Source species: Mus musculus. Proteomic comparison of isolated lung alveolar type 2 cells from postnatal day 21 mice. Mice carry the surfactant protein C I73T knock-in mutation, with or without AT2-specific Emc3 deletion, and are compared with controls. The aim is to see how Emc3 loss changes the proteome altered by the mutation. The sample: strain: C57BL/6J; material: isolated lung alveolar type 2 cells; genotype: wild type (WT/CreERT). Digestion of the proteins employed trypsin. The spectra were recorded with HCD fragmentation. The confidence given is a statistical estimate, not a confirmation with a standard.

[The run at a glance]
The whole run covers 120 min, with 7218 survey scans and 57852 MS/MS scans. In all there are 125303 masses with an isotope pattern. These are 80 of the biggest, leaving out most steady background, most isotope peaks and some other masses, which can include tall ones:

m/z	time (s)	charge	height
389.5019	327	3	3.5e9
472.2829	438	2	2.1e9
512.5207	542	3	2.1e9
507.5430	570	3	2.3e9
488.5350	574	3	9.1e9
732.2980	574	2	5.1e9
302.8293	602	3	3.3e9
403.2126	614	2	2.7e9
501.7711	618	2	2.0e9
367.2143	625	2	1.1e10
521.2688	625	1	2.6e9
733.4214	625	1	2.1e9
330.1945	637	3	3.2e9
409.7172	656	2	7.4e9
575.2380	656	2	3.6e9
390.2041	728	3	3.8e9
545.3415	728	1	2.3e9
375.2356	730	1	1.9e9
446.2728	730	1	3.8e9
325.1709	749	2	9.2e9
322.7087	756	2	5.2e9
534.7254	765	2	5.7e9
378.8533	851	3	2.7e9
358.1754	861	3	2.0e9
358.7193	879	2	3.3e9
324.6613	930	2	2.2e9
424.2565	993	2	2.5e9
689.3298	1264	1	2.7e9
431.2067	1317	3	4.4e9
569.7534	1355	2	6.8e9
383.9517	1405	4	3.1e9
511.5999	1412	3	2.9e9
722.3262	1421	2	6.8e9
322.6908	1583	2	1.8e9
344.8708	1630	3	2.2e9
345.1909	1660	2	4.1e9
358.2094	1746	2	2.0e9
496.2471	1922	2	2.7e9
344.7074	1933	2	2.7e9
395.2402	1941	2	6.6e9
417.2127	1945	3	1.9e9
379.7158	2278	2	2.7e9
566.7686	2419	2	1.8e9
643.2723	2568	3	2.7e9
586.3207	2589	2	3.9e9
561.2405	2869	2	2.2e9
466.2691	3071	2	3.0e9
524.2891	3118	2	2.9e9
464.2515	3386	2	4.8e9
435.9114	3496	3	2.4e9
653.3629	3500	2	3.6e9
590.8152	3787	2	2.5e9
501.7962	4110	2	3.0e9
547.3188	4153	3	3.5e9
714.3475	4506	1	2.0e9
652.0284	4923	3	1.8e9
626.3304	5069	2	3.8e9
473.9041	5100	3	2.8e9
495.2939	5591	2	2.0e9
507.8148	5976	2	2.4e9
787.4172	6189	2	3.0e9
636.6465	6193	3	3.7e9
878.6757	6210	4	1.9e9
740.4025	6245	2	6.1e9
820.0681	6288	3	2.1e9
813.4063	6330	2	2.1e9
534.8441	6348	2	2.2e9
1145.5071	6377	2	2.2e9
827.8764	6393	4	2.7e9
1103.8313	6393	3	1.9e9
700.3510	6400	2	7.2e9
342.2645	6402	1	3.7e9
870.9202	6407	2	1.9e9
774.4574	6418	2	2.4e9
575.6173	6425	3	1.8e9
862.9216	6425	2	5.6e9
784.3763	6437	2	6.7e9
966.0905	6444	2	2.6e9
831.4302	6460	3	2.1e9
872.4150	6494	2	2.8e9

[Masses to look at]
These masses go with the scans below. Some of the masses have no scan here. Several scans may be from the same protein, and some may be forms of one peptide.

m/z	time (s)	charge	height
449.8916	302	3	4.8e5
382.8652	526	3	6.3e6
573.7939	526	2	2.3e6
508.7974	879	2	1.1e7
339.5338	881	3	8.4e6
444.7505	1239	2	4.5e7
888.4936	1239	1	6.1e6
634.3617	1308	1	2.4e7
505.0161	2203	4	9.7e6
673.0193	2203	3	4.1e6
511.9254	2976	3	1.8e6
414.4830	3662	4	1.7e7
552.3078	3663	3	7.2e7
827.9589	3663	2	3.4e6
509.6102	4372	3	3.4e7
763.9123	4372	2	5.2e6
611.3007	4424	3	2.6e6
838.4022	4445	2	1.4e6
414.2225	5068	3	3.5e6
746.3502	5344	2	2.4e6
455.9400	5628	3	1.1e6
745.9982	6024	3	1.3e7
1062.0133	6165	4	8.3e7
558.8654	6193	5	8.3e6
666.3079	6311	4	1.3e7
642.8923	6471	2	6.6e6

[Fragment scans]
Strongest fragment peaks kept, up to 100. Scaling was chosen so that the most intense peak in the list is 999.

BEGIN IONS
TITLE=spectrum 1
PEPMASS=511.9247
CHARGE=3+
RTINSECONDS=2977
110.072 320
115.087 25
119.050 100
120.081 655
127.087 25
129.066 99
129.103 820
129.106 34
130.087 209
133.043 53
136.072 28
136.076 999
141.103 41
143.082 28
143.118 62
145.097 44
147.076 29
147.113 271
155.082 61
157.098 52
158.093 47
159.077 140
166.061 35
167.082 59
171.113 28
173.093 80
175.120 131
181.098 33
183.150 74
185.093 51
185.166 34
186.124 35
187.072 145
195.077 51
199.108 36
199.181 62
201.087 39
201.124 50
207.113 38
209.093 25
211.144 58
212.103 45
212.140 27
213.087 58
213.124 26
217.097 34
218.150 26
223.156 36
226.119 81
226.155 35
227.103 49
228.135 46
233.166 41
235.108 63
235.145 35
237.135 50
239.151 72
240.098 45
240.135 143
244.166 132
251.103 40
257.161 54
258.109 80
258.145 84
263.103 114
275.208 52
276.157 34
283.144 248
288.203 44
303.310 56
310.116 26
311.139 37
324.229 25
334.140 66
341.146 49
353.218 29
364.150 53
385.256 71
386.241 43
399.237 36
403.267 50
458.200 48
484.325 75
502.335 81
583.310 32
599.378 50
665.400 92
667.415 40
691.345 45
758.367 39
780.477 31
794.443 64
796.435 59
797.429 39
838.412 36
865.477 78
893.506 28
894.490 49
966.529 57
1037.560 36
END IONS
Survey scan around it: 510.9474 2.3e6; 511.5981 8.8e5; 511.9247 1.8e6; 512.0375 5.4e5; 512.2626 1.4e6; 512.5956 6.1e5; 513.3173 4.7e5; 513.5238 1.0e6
Putative peptide: YFDAATAEYVQKK
Conf.: confident, 99%
Also possible: none in contention
From: Fructose-1,6-bisphosphatase isozyme 2 (Fbp2, P70695)
Annotation:
y1	147.113
y2	275.208
y3	403.267
y4	502.335
y5	665.400
y6	794.443
y7	865.477
y8	966.529
y9	1037.560
b2	311.139
y1-H2O	129.103
y1-NH3	130.087
y3-H2O	385.256
y3-NH3	386.241
y4-H2O	484.325
a2	283.144
DAA internal	258.109
FDA internal	334.140
AEY internal	364.150
imm(F)	120.081
imm(Y)	136.076

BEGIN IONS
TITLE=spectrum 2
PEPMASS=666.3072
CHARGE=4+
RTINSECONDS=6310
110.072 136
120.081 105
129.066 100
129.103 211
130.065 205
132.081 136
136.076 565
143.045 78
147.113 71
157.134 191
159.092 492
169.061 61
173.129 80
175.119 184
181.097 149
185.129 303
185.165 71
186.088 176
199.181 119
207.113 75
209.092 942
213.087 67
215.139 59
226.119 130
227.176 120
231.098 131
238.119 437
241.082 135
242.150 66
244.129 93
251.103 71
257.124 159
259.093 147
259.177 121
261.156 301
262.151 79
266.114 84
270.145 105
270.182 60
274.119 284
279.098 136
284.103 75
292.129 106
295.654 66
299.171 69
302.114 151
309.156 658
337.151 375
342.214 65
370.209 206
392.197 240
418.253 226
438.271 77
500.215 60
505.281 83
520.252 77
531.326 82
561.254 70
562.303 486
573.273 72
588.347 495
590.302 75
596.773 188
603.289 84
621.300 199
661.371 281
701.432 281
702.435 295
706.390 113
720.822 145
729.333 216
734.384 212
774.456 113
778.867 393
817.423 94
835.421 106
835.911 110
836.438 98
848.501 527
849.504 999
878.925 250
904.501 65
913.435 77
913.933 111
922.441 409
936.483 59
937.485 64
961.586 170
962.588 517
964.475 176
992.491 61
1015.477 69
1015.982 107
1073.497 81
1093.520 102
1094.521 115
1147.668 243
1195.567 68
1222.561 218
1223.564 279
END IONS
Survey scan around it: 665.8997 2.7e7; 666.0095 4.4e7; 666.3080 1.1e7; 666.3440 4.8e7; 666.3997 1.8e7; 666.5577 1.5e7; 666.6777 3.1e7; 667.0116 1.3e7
Putative peptide: EPGAYDWSSIVQHAC[Carbamidomethyl]ELEGDRSR
Conf.: confident, 99%
Also possible: none in contention
From: Indolethylamine N-methyltransferase (Inmt, P40936)
Annotation:
y1	175.119
y2	262.151
y3	418.253
y5	590.302
y5(2+)	295.654
y9(2+)	561.254
y10(2+)	596.773
y12(2+)	729.333
y13(2+)	778.867
y15(2+)	878.925
y16(2+)	922.441
y17(2+)	1015.477
y5-NH3	573.273
y12-NH3(2+)	720.822
y16-H2O(2+)	913.435
y16-NH3(2+)	913.933
b2-H2O	209.092
b3-H2O	266.114
b4-H2O	337.151
b5-H2O	500.215
PGA internal	226.119
GAY internal	292.129
imm(H)	110.072
imm(Y)	136.076
imm(W)	159.092
y17(2+) M+1	1015.982
Likely co-fragmented peptide: LAGQIFLGGSIVR, 2+, precursor 665.90. Ions: b2 185.129, b3 242.150, b4 370.209, y5 531.326, y6 588.347, y7 701.432, y8 848.501, y9 961.586

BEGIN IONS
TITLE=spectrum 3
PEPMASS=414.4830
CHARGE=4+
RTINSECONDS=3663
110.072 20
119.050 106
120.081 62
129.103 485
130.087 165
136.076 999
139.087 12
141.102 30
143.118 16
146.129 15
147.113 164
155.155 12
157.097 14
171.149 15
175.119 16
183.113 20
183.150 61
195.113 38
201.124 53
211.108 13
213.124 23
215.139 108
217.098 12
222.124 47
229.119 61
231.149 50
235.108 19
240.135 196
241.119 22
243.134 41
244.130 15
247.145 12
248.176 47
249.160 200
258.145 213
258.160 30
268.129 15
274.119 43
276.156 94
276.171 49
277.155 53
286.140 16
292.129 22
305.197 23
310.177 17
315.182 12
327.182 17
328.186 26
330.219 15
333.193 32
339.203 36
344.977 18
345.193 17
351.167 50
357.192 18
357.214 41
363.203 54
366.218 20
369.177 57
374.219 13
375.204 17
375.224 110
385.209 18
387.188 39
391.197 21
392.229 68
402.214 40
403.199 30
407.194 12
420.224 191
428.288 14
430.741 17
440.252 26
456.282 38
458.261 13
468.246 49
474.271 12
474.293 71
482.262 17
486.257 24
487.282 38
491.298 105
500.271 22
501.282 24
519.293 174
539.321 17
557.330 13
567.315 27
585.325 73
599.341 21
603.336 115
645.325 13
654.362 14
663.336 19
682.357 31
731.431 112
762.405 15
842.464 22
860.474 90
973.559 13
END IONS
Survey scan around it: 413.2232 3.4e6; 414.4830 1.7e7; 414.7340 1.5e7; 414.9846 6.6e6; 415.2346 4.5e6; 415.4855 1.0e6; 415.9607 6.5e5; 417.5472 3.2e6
Putative peptide: KFSGVYLEKEVVEK
Conf.: confident, 99%
Also possible: none in contention
From: Indolethylamine N-methyltransferase (Inmt, P40936)
Annotation:
y1	147.113
y2	276.156
y3	375.224
y4	474.293
y5	603.336
y6	731.431
y6(2+)	366.218
y7	860.474
y7(2+)	430.741
y8	973.559
y8(2+)	487.282
b2	276.171
b3	363.203
b4	420.224
b5	519.293
b6	682.357
y1-H2O	129.103
y1-NH3	130.087
y2-H2O	258.145
y3-H2O	357.214
y4-H2O	456.282
y5-H2O	585.325
y7-H2O	842.464
b2-H2O	258.160
b3-H2O	345.193
b4-H2O	402.214
b4-NH3	403.199
b5-H2O	501.282
a2	248.176
a4	392.229
a5	491.298
a6	654.362
GV internal	157.097
EV-CO internal	201.124
EV-H2O internal	211.108
LE-CO internal	215.139
FS-H2O internal	217.098
EV internal	229.119
FS internal	235.108
LE internal	243.134
SGV internal	244.130
YL-CO internal	249.160
FSG-H2O internal	274.119
YL internal	277.155
FSG internal	292.129
EVV-H2O internal	310.177
EVV internal	328.186
EKE-H2O internal	369.177
EKE internal	387.188
FSGV internal	391.197
SGVY internal	407.194
EKEV internal	486.257
LEKE internal	500.271
imm(F)	120.081
imm(Y)	136.076

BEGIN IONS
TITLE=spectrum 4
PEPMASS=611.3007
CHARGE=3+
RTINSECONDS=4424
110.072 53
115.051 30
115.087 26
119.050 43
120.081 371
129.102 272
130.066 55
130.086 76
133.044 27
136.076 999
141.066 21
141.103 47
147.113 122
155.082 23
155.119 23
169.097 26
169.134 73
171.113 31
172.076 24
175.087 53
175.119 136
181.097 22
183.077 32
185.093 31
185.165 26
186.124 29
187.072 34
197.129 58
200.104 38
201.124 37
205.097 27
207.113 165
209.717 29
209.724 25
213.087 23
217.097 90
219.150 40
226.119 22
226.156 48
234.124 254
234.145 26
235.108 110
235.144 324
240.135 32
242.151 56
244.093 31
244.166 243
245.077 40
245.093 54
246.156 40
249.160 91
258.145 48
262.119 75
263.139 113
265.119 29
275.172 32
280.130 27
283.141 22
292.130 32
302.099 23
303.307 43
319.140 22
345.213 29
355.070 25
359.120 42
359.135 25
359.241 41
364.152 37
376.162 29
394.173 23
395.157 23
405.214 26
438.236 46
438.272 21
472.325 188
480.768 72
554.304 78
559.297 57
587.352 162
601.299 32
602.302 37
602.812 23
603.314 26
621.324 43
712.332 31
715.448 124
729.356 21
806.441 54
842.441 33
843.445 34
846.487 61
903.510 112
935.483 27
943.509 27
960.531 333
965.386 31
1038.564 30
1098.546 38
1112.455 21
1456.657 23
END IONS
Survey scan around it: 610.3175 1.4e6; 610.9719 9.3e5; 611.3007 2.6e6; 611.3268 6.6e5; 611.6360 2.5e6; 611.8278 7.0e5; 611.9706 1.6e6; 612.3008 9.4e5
Putative peptide: VYIGGEDYEK[Carbamidomethyl]EFTPK
Conf.: leaning, 75%
Also possible: another sequence or form (doubtful, 25%)
From: Indolethylamine N-methyltransferase (Inmt, P40936), if the peptide is right
Annotation:
y1	147.113
y2	244.166
y3	345.213
y5	621.324
y6	806.441
y7	935.483
y8	1098.546
y12	1456.657
b2	263.139
y1-H2O	129.102
y1-NH3	130.086
y2-H2O	226.156
y5-H2O	603.314
b6-H2O	601.299
a2	235.144
GGE internal	244.093
GED internal	302.099
GGED internal	359.120
imm(F)	120.081
imm(Y)	136.076

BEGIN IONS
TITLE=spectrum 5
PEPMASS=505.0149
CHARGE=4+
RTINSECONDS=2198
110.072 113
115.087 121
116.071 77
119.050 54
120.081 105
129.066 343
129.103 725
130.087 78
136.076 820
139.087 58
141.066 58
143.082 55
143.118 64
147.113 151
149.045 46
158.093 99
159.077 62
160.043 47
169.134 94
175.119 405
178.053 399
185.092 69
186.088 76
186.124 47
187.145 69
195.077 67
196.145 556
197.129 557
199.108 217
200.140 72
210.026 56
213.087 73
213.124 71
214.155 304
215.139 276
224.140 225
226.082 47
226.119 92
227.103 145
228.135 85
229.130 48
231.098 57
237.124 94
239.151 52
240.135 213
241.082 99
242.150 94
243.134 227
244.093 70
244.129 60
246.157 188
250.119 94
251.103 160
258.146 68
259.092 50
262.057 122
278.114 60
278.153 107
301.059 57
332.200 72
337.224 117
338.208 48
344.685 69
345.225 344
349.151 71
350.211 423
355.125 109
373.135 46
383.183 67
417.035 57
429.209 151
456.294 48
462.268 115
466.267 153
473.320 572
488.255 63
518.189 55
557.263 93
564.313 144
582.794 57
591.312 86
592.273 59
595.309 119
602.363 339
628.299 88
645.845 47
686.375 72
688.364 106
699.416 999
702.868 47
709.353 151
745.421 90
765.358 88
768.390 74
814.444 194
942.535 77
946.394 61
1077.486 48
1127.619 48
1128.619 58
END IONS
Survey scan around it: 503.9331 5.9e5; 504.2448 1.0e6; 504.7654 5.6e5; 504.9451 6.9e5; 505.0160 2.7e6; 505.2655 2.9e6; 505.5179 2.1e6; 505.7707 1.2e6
Putative peptide: QILEENYGQKDPEKVAR
Conf.: confident, 99%
Also possible: none in contention
From: Farnesyl pyrophosphate synthase (Fdps, Q920E5)
Annotation:
y1	175.119
y2	246.157
y3	345.225
y4	473.320
y5	602.363
y6	699.416
y6(2+)	350.211
y7	814.444
y8	942.535
y10	1127.619
y10(2+)	564.313
y11(2+)	645.845
y12(2+)	702.868
b2	242.150
y1-NH3	158.093
y2-NH3	229.130
y4-NH3	456.294
b2-H2O	224.140
b3-H2O	337.224
b3-NH3	338.208
b4-H2O	466.267
b5-H2O	595.309
b6-H2O	709.353
a2	214.155
DP-CO internal	185.092
GQ internal	186.088
PE-CO internal	199.108
DP internal	213.087
LE-CO internal	215.139
EN-H2O internal	226.082
PE internal	227.103
EE-CO internal	231.098
EK-H2O internal	240.135
EE-H2O internal	241.082
LE internal	243.134
EN internal	244.093
KD internal	244.129
NY-CO internal	250.119
EK internal	258.146
EE internal	259.092
NY internal	278.114
YGQ internal	349.151
EEN-H2O internal	355.125
EEN internal	373.135
GQKD internal	429.209
imm(Y)	136.076
y10 M+1	1128.619

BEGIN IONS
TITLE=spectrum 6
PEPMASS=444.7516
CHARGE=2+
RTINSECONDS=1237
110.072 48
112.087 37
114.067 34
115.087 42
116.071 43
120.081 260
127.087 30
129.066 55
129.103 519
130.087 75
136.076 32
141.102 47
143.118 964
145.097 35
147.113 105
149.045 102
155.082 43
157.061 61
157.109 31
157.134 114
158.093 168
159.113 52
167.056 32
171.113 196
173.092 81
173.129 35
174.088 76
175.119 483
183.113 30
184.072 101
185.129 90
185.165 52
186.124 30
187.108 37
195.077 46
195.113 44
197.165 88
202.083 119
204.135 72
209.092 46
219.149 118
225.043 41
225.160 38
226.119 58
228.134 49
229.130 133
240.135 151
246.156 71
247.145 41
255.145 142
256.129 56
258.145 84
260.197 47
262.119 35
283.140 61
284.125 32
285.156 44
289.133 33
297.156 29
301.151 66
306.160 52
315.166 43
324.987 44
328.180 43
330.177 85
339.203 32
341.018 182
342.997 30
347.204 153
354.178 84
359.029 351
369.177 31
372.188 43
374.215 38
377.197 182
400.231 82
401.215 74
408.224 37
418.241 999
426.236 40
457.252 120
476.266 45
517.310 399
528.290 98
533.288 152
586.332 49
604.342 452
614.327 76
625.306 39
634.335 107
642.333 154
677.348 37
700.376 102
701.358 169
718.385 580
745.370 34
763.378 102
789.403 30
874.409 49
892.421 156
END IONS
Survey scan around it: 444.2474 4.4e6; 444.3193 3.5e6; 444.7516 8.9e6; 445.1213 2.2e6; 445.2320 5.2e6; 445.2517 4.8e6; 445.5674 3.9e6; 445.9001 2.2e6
Putative peptide: GLNSVATAR
Conf.: confident, 99%
Also possible: none in contention
From: Epoxide hydrolase 1 (Ephx1, Q9D379)
Annotation:
y1	175.119
y2	246.156
y3	347.204
y4	418.241
y5	517.310
y6	604.342
y7	718.385
b2	171.113
b3	285.156
b4	372.188
y1-H2O	157.109
y1-NH3	158.093
y2-NH3	229.130
y3-NH3	330.177
y4-H2O	400.231
y4-NH3	401.215
y6-H2O	586.332
y7-H2O	700.376
y7-NH3	701.358
b4-H2O	354.178
a2	143.118
AT-CO internal	145.097
AT-H2O internal	155.082
SV-CO internal	159.113
AT internal	173.092
NS-CO internal	174.088
NS-H2O internal	184.072
SV internal	187.108
NS internal	202.083
LN internal	228.134
SVA-H2O internal	240.135
SVA internal	258.145
NSV-H2O internal	283.140
LNS-H2O internal	297.156
NSV internal	301.151
LNS internal	315.166
imm(R-NH3)	112.087
Likely co-fragmented peptide: LAEKEETGVAMR, 3+, precursor 445.23. Ions: b2 185.129, y2 306.160, y3 377.197, y4 476.266, y5 533.288, y6 634.335, y7 763.378, y8 892.421

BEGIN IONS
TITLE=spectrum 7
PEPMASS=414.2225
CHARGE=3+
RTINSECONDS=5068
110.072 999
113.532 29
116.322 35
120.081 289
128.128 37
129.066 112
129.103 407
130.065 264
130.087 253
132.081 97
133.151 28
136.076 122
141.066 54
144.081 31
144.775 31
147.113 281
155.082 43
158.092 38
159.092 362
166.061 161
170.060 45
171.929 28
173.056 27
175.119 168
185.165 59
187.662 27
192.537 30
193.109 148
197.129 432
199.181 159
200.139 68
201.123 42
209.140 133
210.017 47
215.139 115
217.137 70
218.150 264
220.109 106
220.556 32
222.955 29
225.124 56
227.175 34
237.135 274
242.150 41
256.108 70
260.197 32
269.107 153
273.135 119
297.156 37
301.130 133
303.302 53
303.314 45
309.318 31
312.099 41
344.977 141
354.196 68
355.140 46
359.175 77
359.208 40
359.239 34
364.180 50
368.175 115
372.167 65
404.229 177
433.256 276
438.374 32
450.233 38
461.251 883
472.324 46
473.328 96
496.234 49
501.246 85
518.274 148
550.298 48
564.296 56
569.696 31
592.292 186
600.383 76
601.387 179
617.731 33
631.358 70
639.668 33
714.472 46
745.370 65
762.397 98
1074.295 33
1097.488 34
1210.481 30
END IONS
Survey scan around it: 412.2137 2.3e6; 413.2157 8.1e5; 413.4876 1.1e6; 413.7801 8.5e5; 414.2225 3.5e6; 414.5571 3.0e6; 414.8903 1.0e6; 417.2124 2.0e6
Putative peptide: ELVHMINWAK
Conf.: confident, 99%
Also possible: none in contention
From: Estrogen receptor (Esr1, P19785)
Annotation:
y1	147.113
y2	218.150
y3	404.229
y4	518.274
y5	631.358
y6	762.397
y7(2+)	450.233
y1-H2O	129.103
y1-NH3	130.087
y2-H2O	200.139
y2-NH3	201.123
y4-NH3	501.246
y6-NH3	745.370
b2-H2O	225.124
b4-H2O	461.251
b5-H2O	592.292
a2	215.139
VH-CO internal	209.140
VH internal	237.135
HM internal	269.107
NW-CO internal	273.135
NW internal	301.130
MIN internal	359.175
VHM internal	368.175
NWA internal	372.167
HMIN internal	496.234
imm(H)	110.072
imm(W)	159.092

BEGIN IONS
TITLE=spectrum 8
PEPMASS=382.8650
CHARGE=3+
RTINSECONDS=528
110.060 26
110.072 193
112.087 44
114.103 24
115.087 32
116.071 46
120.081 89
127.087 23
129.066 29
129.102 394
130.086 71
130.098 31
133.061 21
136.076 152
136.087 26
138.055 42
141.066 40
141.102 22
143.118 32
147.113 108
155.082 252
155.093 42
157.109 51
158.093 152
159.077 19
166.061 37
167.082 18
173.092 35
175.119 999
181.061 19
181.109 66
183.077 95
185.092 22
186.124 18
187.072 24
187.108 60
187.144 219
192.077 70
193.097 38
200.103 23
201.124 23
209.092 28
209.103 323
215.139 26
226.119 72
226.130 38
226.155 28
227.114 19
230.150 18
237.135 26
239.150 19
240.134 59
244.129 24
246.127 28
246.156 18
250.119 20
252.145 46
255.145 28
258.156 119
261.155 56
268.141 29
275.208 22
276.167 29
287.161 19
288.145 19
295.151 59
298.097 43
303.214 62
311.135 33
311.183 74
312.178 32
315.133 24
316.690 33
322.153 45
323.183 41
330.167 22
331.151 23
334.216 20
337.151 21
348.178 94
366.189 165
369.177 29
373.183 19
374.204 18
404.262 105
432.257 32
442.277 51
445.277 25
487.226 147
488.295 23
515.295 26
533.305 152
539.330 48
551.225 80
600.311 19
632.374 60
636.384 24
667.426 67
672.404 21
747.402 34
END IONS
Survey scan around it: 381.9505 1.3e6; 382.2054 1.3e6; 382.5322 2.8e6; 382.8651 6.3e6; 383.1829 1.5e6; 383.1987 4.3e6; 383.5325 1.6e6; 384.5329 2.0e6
Putative peptide: EAQADVETKR
Conf.: confident, 99%
Also possible: none in contention
From: 1-phosphatidylinositol 4,5-bisphosphate phosphodiesterase beta-3 (Plcb3, P51432)
Annotation:
y1	175.119
y2	303.214
y3	404.262
y4	533.305
y5	632.374
y5(2+)	316.690
y6	747.402
y6(2+)	374.204
y1-H2O	157.109
y1-NH3	158.093
y4-H2O	515.295
b2-H2O	183.077
b3-H2O	311.135
a2	173.092
QAD internal	315.133
VET internal	330.167
imm(R-NH3)	112.087

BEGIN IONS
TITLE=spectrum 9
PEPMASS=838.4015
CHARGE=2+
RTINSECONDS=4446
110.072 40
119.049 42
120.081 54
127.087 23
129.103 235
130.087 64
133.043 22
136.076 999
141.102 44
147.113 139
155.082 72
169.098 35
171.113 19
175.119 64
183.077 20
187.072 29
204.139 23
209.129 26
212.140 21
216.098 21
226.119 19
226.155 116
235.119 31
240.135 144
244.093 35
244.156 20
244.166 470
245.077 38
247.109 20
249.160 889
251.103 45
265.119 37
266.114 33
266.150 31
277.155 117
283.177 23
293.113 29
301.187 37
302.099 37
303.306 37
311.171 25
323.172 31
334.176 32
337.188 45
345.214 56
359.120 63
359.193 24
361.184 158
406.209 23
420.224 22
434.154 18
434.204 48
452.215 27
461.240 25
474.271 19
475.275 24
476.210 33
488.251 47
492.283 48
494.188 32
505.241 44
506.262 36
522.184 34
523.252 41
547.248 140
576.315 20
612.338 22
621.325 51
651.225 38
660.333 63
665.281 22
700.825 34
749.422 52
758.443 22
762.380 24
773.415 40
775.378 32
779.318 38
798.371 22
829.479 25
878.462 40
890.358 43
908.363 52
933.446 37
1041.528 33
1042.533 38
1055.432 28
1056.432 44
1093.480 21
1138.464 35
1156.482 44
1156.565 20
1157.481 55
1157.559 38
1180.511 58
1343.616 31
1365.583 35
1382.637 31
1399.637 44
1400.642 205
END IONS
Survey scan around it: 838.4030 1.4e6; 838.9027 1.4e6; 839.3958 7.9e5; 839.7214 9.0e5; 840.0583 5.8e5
Putative peptide: YIGGEDYEKEFTPK
Conf.: confident, 99%
Also possible: none in contention
From: Indolethylamine N-methyltransferase (Inmt, P40936)
Annotation:
y1	147.113
y2	244.166
y3	345.214
y4	492.283
y5	621.325
y6	749.422
y7	878.462
y8	1041.528
y12	1399.637
b2	277.155
b3	334.176
y1-H2O	129.103
y1-NH3	130.087
y2-H2O	226.155
y4-H2O	474.271
a2	249.160
IG internal	171.113
GE internal	187.072
GGE internal	244.093
ED internal	245.077
YE-CO internal	265.119
YE internal	293.113
GED internal	302.099
GGED internal	359.120
KEFT internal	506.262
imm(F)	120.081
imm(Y)	136.076
y8 M+1	1042.533

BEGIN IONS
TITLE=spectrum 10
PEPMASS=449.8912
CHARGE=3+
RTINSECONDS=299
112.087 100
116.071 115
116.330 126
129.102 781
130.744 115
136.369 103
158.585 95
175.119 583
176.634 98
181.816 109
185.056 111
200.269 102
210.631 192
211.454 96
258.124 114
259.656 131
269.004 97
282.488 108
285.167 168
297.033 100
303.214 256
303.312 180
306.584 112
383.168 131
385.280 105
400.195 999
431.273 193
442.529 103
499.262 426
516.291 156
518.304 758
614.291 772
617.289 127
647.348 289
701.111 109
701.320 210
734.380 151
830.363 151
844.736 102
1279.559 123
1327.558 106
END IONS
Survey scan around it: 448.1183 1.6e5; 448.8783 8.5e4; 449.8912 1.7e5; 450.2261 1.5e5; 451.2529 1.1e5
Putative peptide: RQDVDSESQKR
Conf.: fairly confident, 90%
Also possible: none in contention
From: Zinc finger CCCH domain-containing protein 13 (Zc3h13, E9Q784)
Annotation:
y1	175.119
y2	303.214
y3	431.273
y4	518.304
y4(2+)	259.656
y5	647.348
y6	734.380
b2	285.167
b3	400.195
b4	499.262
b5	614.291
b6	701.320
b7	830.363
b3-NH3	383.168
imm(R-NH3)	112.087

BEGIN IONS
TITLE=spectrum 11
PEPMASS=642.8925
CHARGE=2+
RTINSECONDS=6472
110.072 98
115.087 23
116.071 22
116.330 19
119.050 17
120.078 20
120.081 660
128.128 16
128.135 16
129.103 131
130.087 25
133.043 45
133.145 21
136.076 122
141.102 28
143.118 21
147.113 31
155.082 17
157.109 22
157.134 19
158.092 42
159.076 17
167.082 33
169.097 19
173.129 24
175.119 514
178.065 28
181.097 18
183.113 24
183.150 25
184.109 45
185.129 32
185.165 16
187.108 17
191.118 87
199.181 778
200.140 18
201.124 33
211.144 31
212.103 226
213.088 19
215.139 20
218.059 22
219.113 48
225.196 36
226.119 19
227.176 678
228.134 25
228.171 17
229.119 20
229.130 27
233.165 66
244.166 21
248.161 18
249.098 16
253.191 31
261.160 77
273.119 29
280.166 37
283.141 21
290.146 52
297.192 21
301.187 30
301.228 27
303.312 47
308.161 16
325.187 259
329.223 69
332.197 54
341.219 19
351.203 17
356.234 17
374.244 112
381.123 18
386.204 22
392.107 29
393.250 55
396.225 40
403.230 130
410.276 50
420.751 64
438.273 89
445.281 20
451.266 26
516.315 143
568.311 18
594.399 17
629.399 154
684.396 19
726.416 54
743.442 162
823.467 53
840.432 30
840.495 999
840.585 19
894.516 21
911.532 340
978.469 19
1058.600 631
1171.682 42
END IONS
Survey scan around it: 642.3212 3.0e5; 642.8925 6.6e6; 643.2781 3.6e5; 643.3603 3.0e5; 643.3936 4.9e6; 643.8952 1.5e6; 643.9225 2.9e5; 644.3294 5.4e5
Putative peptide: LLFAPNLLLDR
Conf.: confident, 99%
Also possible: none in contention
From: Estrogen receptor (Esr1, P19785)
Annotation:
y1	175.119
y2	290.146
y3	403.230
y4	516.315
y5	629.399
y6	743.442
y7	840.495
y7(2+)	420.751
y8	911.532
y9	1058.600
y10	1171.682
b2	227.176
b3	374.244
b4	445.281
y1-H2O	157.109
y1-NH3	158.092
y2-NH3	273.119
y3-NH3	386.204
y6-NH3	726.416
y7-NH3	823.467
b3-H2O	356.234
a2	199.181
AP-CO internal	141.102
AP internal	169.097
PN-CO internal	184.109
FA-CO internal	191.118
NL-CO internal	200.140
LD-CO internal	201.124
PN internal	212.103
FA internal	219.113
NL internal	228.134
LD internal	229.119
LF-CO internal	233.165
LF internal	261.160
APN internal	283.141
PNL internal	325.187
LFA internal	332.197
NLL internal	341.219
APNL internal	396.225
PNLL internal	438.273
imm(F)	120.081

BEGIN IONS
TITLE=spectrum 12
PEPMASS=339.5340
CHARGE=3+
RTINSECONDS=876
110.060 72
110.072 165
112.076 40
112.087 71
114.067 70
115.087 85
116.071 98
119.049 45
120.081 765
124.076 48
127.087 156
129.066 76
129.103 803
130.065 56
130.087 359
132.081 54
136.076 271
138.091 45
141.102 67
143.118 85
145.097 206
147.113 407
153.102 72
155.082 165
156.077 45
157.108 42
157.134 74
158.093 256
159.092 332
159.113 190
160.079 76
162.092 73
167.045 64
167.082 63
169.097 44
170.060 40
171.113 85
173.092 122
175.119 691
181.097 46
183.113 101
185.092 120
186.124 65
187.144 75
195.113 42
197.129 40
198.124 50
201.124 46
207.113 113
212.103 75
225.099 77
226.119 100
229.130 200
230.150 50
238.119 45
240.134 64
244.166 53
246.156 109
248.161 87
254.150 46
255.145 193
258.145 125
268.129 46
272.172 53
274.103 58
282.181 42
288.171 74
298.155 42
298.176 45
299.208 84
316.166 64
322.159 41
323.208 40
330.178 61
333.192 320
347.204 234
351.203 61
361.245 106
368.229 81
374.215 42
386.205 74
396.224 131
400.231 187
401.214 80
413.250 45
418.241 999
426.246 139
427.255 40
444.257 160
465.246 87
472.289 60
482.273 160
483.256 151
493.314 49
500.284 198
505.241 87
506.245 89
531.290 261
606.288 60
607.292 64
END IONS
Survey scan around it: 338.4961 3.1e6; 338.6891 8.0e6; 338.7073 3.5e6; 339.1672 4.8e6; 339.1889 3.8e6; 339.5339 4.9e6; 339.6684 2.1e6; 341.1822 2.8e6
Compared with scan 6, this peptide measures about 128.09 Da heavier. Shared peaks include scan 6's y1, y2, y3 and y4. Moved by the same mass: scan 6's b2 to 299.208 (b3 here), b3 to 413.250 (b4 here), b4 to 500.284 (b5 here).
Putative peptide: KGLNSVATAR
Conf.: confident, 99%
Also possible: none in contention
From: Epoxide hydrolase 1 (Ephx1, Q9D379)
Annotation:
y1	175.119
y2	246.156
y3	347.204
y4	418.241
y7(3+)	240.134
b2	186.124
b3	299.208
b4	413.250
b5	500.284
y1-H2O	157.108
y1-NH3	158.093
y2-NH3	229.130
y3-NH3	330.178
y4-H2O	400.231
y4-NH3	401.214
b2-NH3	169.097
b3-NH3	282.181
b3-H2O(2+)	141.102
b4-NH3	396.224
b4-H2O(2+)	198.124
b5-H2O	482.273
b5-NH3	483.256
a5	472.289
SVA internal	258.145
imm(R-NH3)	112.087

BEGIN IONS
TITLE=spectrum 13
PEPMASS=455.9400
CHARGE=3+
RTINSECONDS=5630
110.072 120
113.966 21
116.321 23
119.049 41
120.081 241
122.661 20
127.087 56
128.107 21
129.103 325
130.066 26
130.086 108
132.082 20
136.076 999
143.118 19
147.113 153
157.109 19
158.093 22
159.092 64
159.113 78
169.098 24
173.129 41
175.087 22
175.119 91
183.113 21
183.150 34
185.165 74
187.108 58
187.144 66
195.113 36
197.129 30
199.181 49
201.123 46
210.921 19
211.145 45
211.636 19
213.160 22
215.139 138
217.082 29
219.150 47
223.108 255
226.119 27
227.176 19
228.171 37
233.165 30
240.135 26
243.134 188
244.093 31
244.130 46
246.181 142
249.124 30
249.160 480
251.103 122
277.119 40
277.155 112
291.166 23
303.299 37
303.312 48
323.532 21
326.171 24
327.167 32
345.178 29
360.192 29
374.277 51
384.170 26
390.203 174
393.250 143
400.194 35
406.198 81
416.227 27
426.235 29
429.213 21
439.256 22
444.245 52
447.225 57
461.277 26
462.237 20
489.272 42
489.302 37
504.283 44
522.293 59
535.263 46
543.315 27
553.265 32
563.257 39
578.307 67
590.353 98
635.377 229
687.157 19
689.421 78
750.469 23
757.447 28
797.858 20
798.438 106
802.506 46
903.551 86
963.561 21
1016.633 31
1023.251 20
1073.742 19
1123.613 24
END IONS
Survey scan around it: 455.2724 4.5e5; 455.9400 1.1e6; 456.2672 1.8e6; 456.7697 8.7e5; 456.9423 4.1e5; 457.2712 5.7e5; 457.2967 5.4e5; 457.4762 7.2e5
Putative peptide: VSYLTLVTDKVK
Conf.: confident, 99%
Also possible: none in contention
From: Autophagy protein 5 (Atg5, Q99J83)
Annotation:
y1	147.113
y2	246.181
y3	374.277
y4	489.302
y5	590.353
y6	689.421
y7	802.506
y8	903.551
y9	1016.633
b2	187.108
y1-H2O	129.103
y1-NH3	130.086
y2-H2O	228.171
b2-H2O	169.098
a2	159.113
TDK-H2O internal	327.167
TDK internal	345.178
VTDK internal	444.245
imm(Y)	136.076
Likely co-fragmented peptide: LYIEFVK, 2+, precursor 456.27. Ions: b2 277.155, y3 393.250, y4 522.293, y5 635.377, y6 798.438

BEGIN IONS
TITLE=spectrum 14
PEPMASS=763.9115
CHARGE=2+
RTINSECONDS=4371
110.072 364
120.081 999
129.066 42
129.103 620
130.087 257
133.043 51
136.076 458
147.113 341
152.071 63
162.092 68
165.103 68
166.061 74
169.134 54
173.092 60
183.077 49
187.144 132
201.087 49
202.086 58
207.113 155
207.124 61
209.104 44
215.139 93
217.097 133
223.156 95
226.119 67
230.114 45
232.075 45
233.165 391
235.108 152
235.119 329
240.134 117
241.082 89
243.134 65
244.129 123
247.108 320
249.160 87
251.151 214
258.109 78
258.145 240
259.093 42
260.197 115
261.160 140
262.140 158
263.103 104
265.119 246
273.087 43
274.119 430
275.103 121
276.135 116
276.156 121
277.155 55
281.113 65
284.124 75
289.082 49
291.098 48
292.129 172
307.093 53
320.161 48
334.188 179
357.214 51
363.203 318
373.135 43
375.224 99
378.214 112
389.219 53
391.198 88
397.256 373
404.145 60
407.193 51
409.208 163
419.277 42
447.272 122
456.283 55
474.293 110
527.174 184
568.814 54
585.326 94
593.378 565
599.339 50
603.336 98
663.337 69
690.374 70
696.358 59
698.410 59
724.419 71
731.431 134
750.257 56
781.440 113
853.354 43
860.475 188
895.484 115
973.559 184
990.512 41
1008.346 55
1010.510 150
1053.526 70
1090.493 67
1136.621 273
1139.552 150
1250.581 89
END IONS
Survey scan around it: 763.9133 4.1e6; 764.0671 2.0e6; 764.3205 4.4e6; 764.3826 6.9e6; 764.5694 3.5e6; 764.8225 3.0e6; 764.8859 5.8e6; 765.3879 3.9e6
Against scan 3, the neutral mass is about 128.09 Da lighter. Recurring here: that scan's y1, y2, y3, y4, y5, y6, y7 and y8. Shifted by that mass: that scan's b3 to 235.108 (b2 here), b4 to 292.129 (b3 here), b5 to 391.198 (b4 here).
Putative peptide: FSGVYLEKEVVEK
Conf.: confident, 99%
Also possible: none in contention
From: Indolethylamine N-methyltransferase (Inmt, P40936)
Annotation:
y1	147.113
y2	276.156
y3	375.224
y4	474.293
y5	603.336
y6	731.431
y7	860.475
y8	973.559
y9	1136.621
y9(2+)	568.814
y12(2+)	690.374
b2	235.108
b3	292.129
b4	391.198
b9	1053.526
y1-H2O	129.103
y1-NH3	130.087
y2-H2O	258.145
y3-H2O	357.214
y4-H2O	456.283
y5-H2O	585.326
b2-H2O	217.097
b3-H2O	274.119
a2	207.113
a4	363.203
SGV-H2O internal	226.119
SGV internal	244.129
GVY internal	320.161
SGVY internal	407.193
imm(F)	120.081
imm(Y)	136.076

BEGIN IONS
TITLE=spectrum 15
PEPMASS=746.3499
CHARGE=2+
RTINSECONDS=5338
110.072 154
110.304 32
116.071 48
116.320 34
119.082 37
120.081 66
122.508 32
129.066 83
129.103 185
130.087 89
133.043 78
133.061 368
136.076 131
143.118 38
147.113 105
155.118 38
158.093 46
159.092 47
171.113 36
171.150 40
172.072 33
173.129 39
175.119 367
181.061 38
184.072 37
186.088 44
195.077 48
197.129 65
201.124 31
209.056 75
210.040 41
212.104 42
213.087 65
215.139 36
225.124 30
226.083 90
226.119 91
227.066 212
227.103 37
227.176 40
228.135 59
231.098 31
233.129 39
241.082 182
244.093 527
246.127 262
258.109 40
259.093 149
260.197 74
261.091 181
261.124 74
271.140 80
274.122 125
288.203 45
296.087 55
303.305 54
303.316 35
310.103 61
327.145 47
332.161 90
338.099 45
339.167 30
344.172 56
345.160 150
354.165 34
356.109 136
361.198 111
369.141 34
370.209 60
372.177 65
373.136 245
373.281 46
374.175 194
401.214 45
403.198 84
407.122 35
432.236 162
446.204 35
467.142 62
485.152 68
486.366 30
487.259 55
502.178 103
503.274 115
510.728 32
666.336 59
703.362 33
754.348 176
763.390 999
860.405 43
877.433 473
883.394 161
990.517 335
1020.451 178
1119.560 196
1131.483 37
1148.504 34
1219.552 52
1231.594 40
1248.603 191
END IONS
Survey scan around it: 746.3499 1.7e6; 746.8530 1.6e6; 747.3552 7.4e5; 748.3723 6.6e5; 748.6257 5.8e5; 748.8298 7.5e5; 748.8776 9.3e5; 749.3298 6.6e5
Putative peptide: DQEELNPYAAWR
Conf.: confident, 99%
Also possible: none in contention
From: Mitochondrial import inner membrane translocase subunit TIM44 (Timm44, O35857)
Annotation:
y1	175.119
y2	361.198
y3	432.236
y4	503.274
y5	666.336
y6	763.390
y7	877.433
y8	990.517
y9	1119.560
y10	1248.603
b2	244.093
b3	373.136
b4	502.178
y1-NH3	158.093
y2-NH3	344.172
y7-NH3	860.405
b2-H2O	226.083
b2-NH3	227.066
b3-NH3	356.109
b4-NH3	485.152
NP internal	212.104
LN internal	228.135
EE-CO internal	231.098
PY-CO internal	233.129
EE-H2O internal	241.082
QE internal	258.109
EE internal	259.093
PY internal	261.124
PYA internal	332.161
EEL-H2O internal	354.165
EEL internal	372.177
PYAA internal	403.198
NPYA internal	446.204
imm(Y)	136.076
imm(W)	159.092

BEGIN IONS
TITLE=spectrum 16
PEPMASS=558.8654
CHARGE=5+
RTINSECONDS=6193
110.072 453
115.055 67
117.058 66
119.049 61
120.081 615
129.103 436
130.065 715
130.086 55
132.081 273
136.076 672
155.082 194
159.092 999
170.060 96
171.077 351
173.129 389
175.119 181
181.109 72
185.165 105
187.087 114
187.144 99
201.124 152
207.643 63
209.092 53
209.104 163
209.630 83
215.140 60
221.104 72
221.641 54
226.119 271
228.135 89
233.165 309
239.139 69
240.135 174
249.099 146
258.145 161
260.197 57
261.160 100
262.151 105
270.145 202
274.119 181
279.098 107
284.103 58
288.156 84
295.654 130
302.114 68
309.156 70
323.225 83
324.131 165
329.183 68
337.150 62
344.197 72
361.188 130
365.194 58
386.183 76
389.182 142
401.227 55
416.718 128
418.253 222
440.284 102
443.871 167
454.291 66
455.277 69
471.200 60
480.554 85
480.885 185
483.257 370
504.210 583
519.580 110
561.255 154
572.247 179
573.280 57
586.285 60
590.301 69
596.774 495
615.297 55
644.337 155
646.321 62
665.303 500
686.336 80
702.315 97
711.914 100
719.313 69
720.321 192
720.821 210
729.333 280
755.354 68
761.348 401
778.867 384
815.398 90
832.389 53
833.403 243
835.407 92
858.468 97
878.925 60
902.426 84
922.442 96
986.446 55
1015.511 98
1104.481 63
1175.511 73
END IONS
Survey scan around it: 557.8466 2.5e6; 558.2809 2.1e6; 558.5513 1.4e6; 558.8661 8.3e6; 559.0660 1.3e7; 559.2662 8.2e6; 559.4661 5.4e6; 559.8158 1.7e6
Against scan 2, this peptide measures about 128.09 Da heavier. The peaks in common include scan 2's y3, y5, y5(2+), y10(2+), y12(2+), y13(2+), y15(2+) and y16(2+).
Putative peptide: KEPGAYDWSSIVQHAC[Carbamidomethyl]ELEGDRSR
Conf.: confident, 99%
Also possible: none in contention
From: Indolethylamine N-methyltransferase (Inmt, P40936)
Annotation:
y1	175.119
y2	262.151
y3	418.253
y3(2+)	209.630
y5	590.301
y5(2+)	295.654
y7(2+)	416.718
y10(2+)	596.774
y11(2+)	665.303
y11(3+)	443.871
y12(2+)	729.333
y13(2+)	778.867
y13(3+)	519.580
y15(2+)	878.925
y15(3+)	586.285
y16(2+)	922.442
y16(3+)	615.297
b2	258.145
b5	483.257
b6	646.321
b7	761.348
b10(2+)	561.255
b15(2+)	835.407
y3-NH3	401.227
y5-NH3	573.280
y6-NH3	702.315
y7-NH3	815.398
y10-NH3	1175.511
y12-H2O(2+)	720.321
y12-NH3(2+)	720.821
b2-H2O	240.135
PG internal	155.082
SI-CO internal	173.129
HA-CO internal	181.109
SI internal	201.124
HA internal	209.104
PGA internal	226.119
VQ internal	228.135
SSI-H2O internal	270.145
WS internal	274.119
YD internal	279.098
SSI internal	288.156
DW internal	302.114
VQH internal	365.194
PGAY internal	389.182
PGAYD internal	504.210
imm(H)	110.072
imm(Y)	136.076
imm(W)	159.092

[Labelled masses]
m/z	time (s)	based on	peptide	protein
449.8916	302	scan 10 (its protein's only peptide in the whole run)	RQDVDSESQKR	Zc3h13 (rests on one peptide)
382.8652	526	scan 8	EAQADVETKR	Plcb3
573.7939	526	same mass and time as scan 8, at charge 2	EAQADVETKR	Plcb3
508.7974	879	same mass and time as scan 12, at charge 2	KGLNSVATAR	Ephx1
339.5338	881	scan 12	KGLNSVATAR	Ephx1
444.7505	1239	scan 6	GLNSVATAR	Ephx1
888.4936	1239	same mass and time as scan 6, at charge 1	GLNSVATAR	Ephx1
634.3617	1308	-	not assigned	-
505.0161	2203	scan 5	QILEENYGQKDPEKVAR	Fdps
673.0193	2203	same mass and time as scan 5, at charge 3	QILEENYGQKDPEKVAR	Fdps
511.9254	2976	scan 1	YFDAATAEYVQKK	Fbp2
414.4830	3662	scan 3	KFSGVYLEKEVVEK	Inmt
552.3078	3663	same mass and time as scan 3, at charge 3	KFSGVYLEKEVVEK	Inmt
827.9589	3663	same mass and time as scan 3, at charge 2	KFSGVYLEKEVVEK	Inmt
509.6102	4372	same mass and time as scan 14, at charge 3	FSGVYLEKEVVEK	Inmt
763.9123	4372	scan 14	FSGVYLEKEVVEK	Inmt
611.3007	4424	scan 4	VYIGGEDYEK[Carbamidomethyl]EFTPK (uncertain)	Inmt, if the peptide is right
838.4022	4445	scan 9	YIGGEDYEKEFTPK	Inmt
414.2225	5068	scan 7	ELVHMINWAK	Esr1
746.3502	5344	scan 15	DQEELNPYAAWR	Timm44
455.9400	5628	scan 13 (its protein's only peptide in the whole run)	VSYLTLVTDKVK	Atg5 (rests on one peptide)
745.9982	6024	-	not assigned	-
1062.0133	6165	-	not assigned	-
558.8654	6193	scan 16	KEPGAYDWSSIVQHAC[Carbamidomethyl]ELEGDRSR	Inmt
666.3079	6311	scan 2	EPGAYDWSSIVQHAC[Carbamidomethyl]ELEGDRSR	Inmt
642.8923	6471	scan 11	LLFAPNLLLDR	Esr1

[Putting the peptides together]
- Scans 2, 3, 9, 14 and 16: 5 peptides of Indolethylamine N-methyltransferase (Inmt, P40936). These scans cover residues 6-19, 101-124 and 211-224 of its 264 residues. Scan 4 may belong here too.
- Scans 6 and 12: 2 peptides of Epoxide hydrolase 1 (Ephx1, Q9D379). These scans cover residues 197-206 of its 455 residues.
- Scans 7 and 11: 2 peptides of Estrogen receptor (Esr1, P19785). These scans cover residues 357-366 and 406-416 of its 599 residues.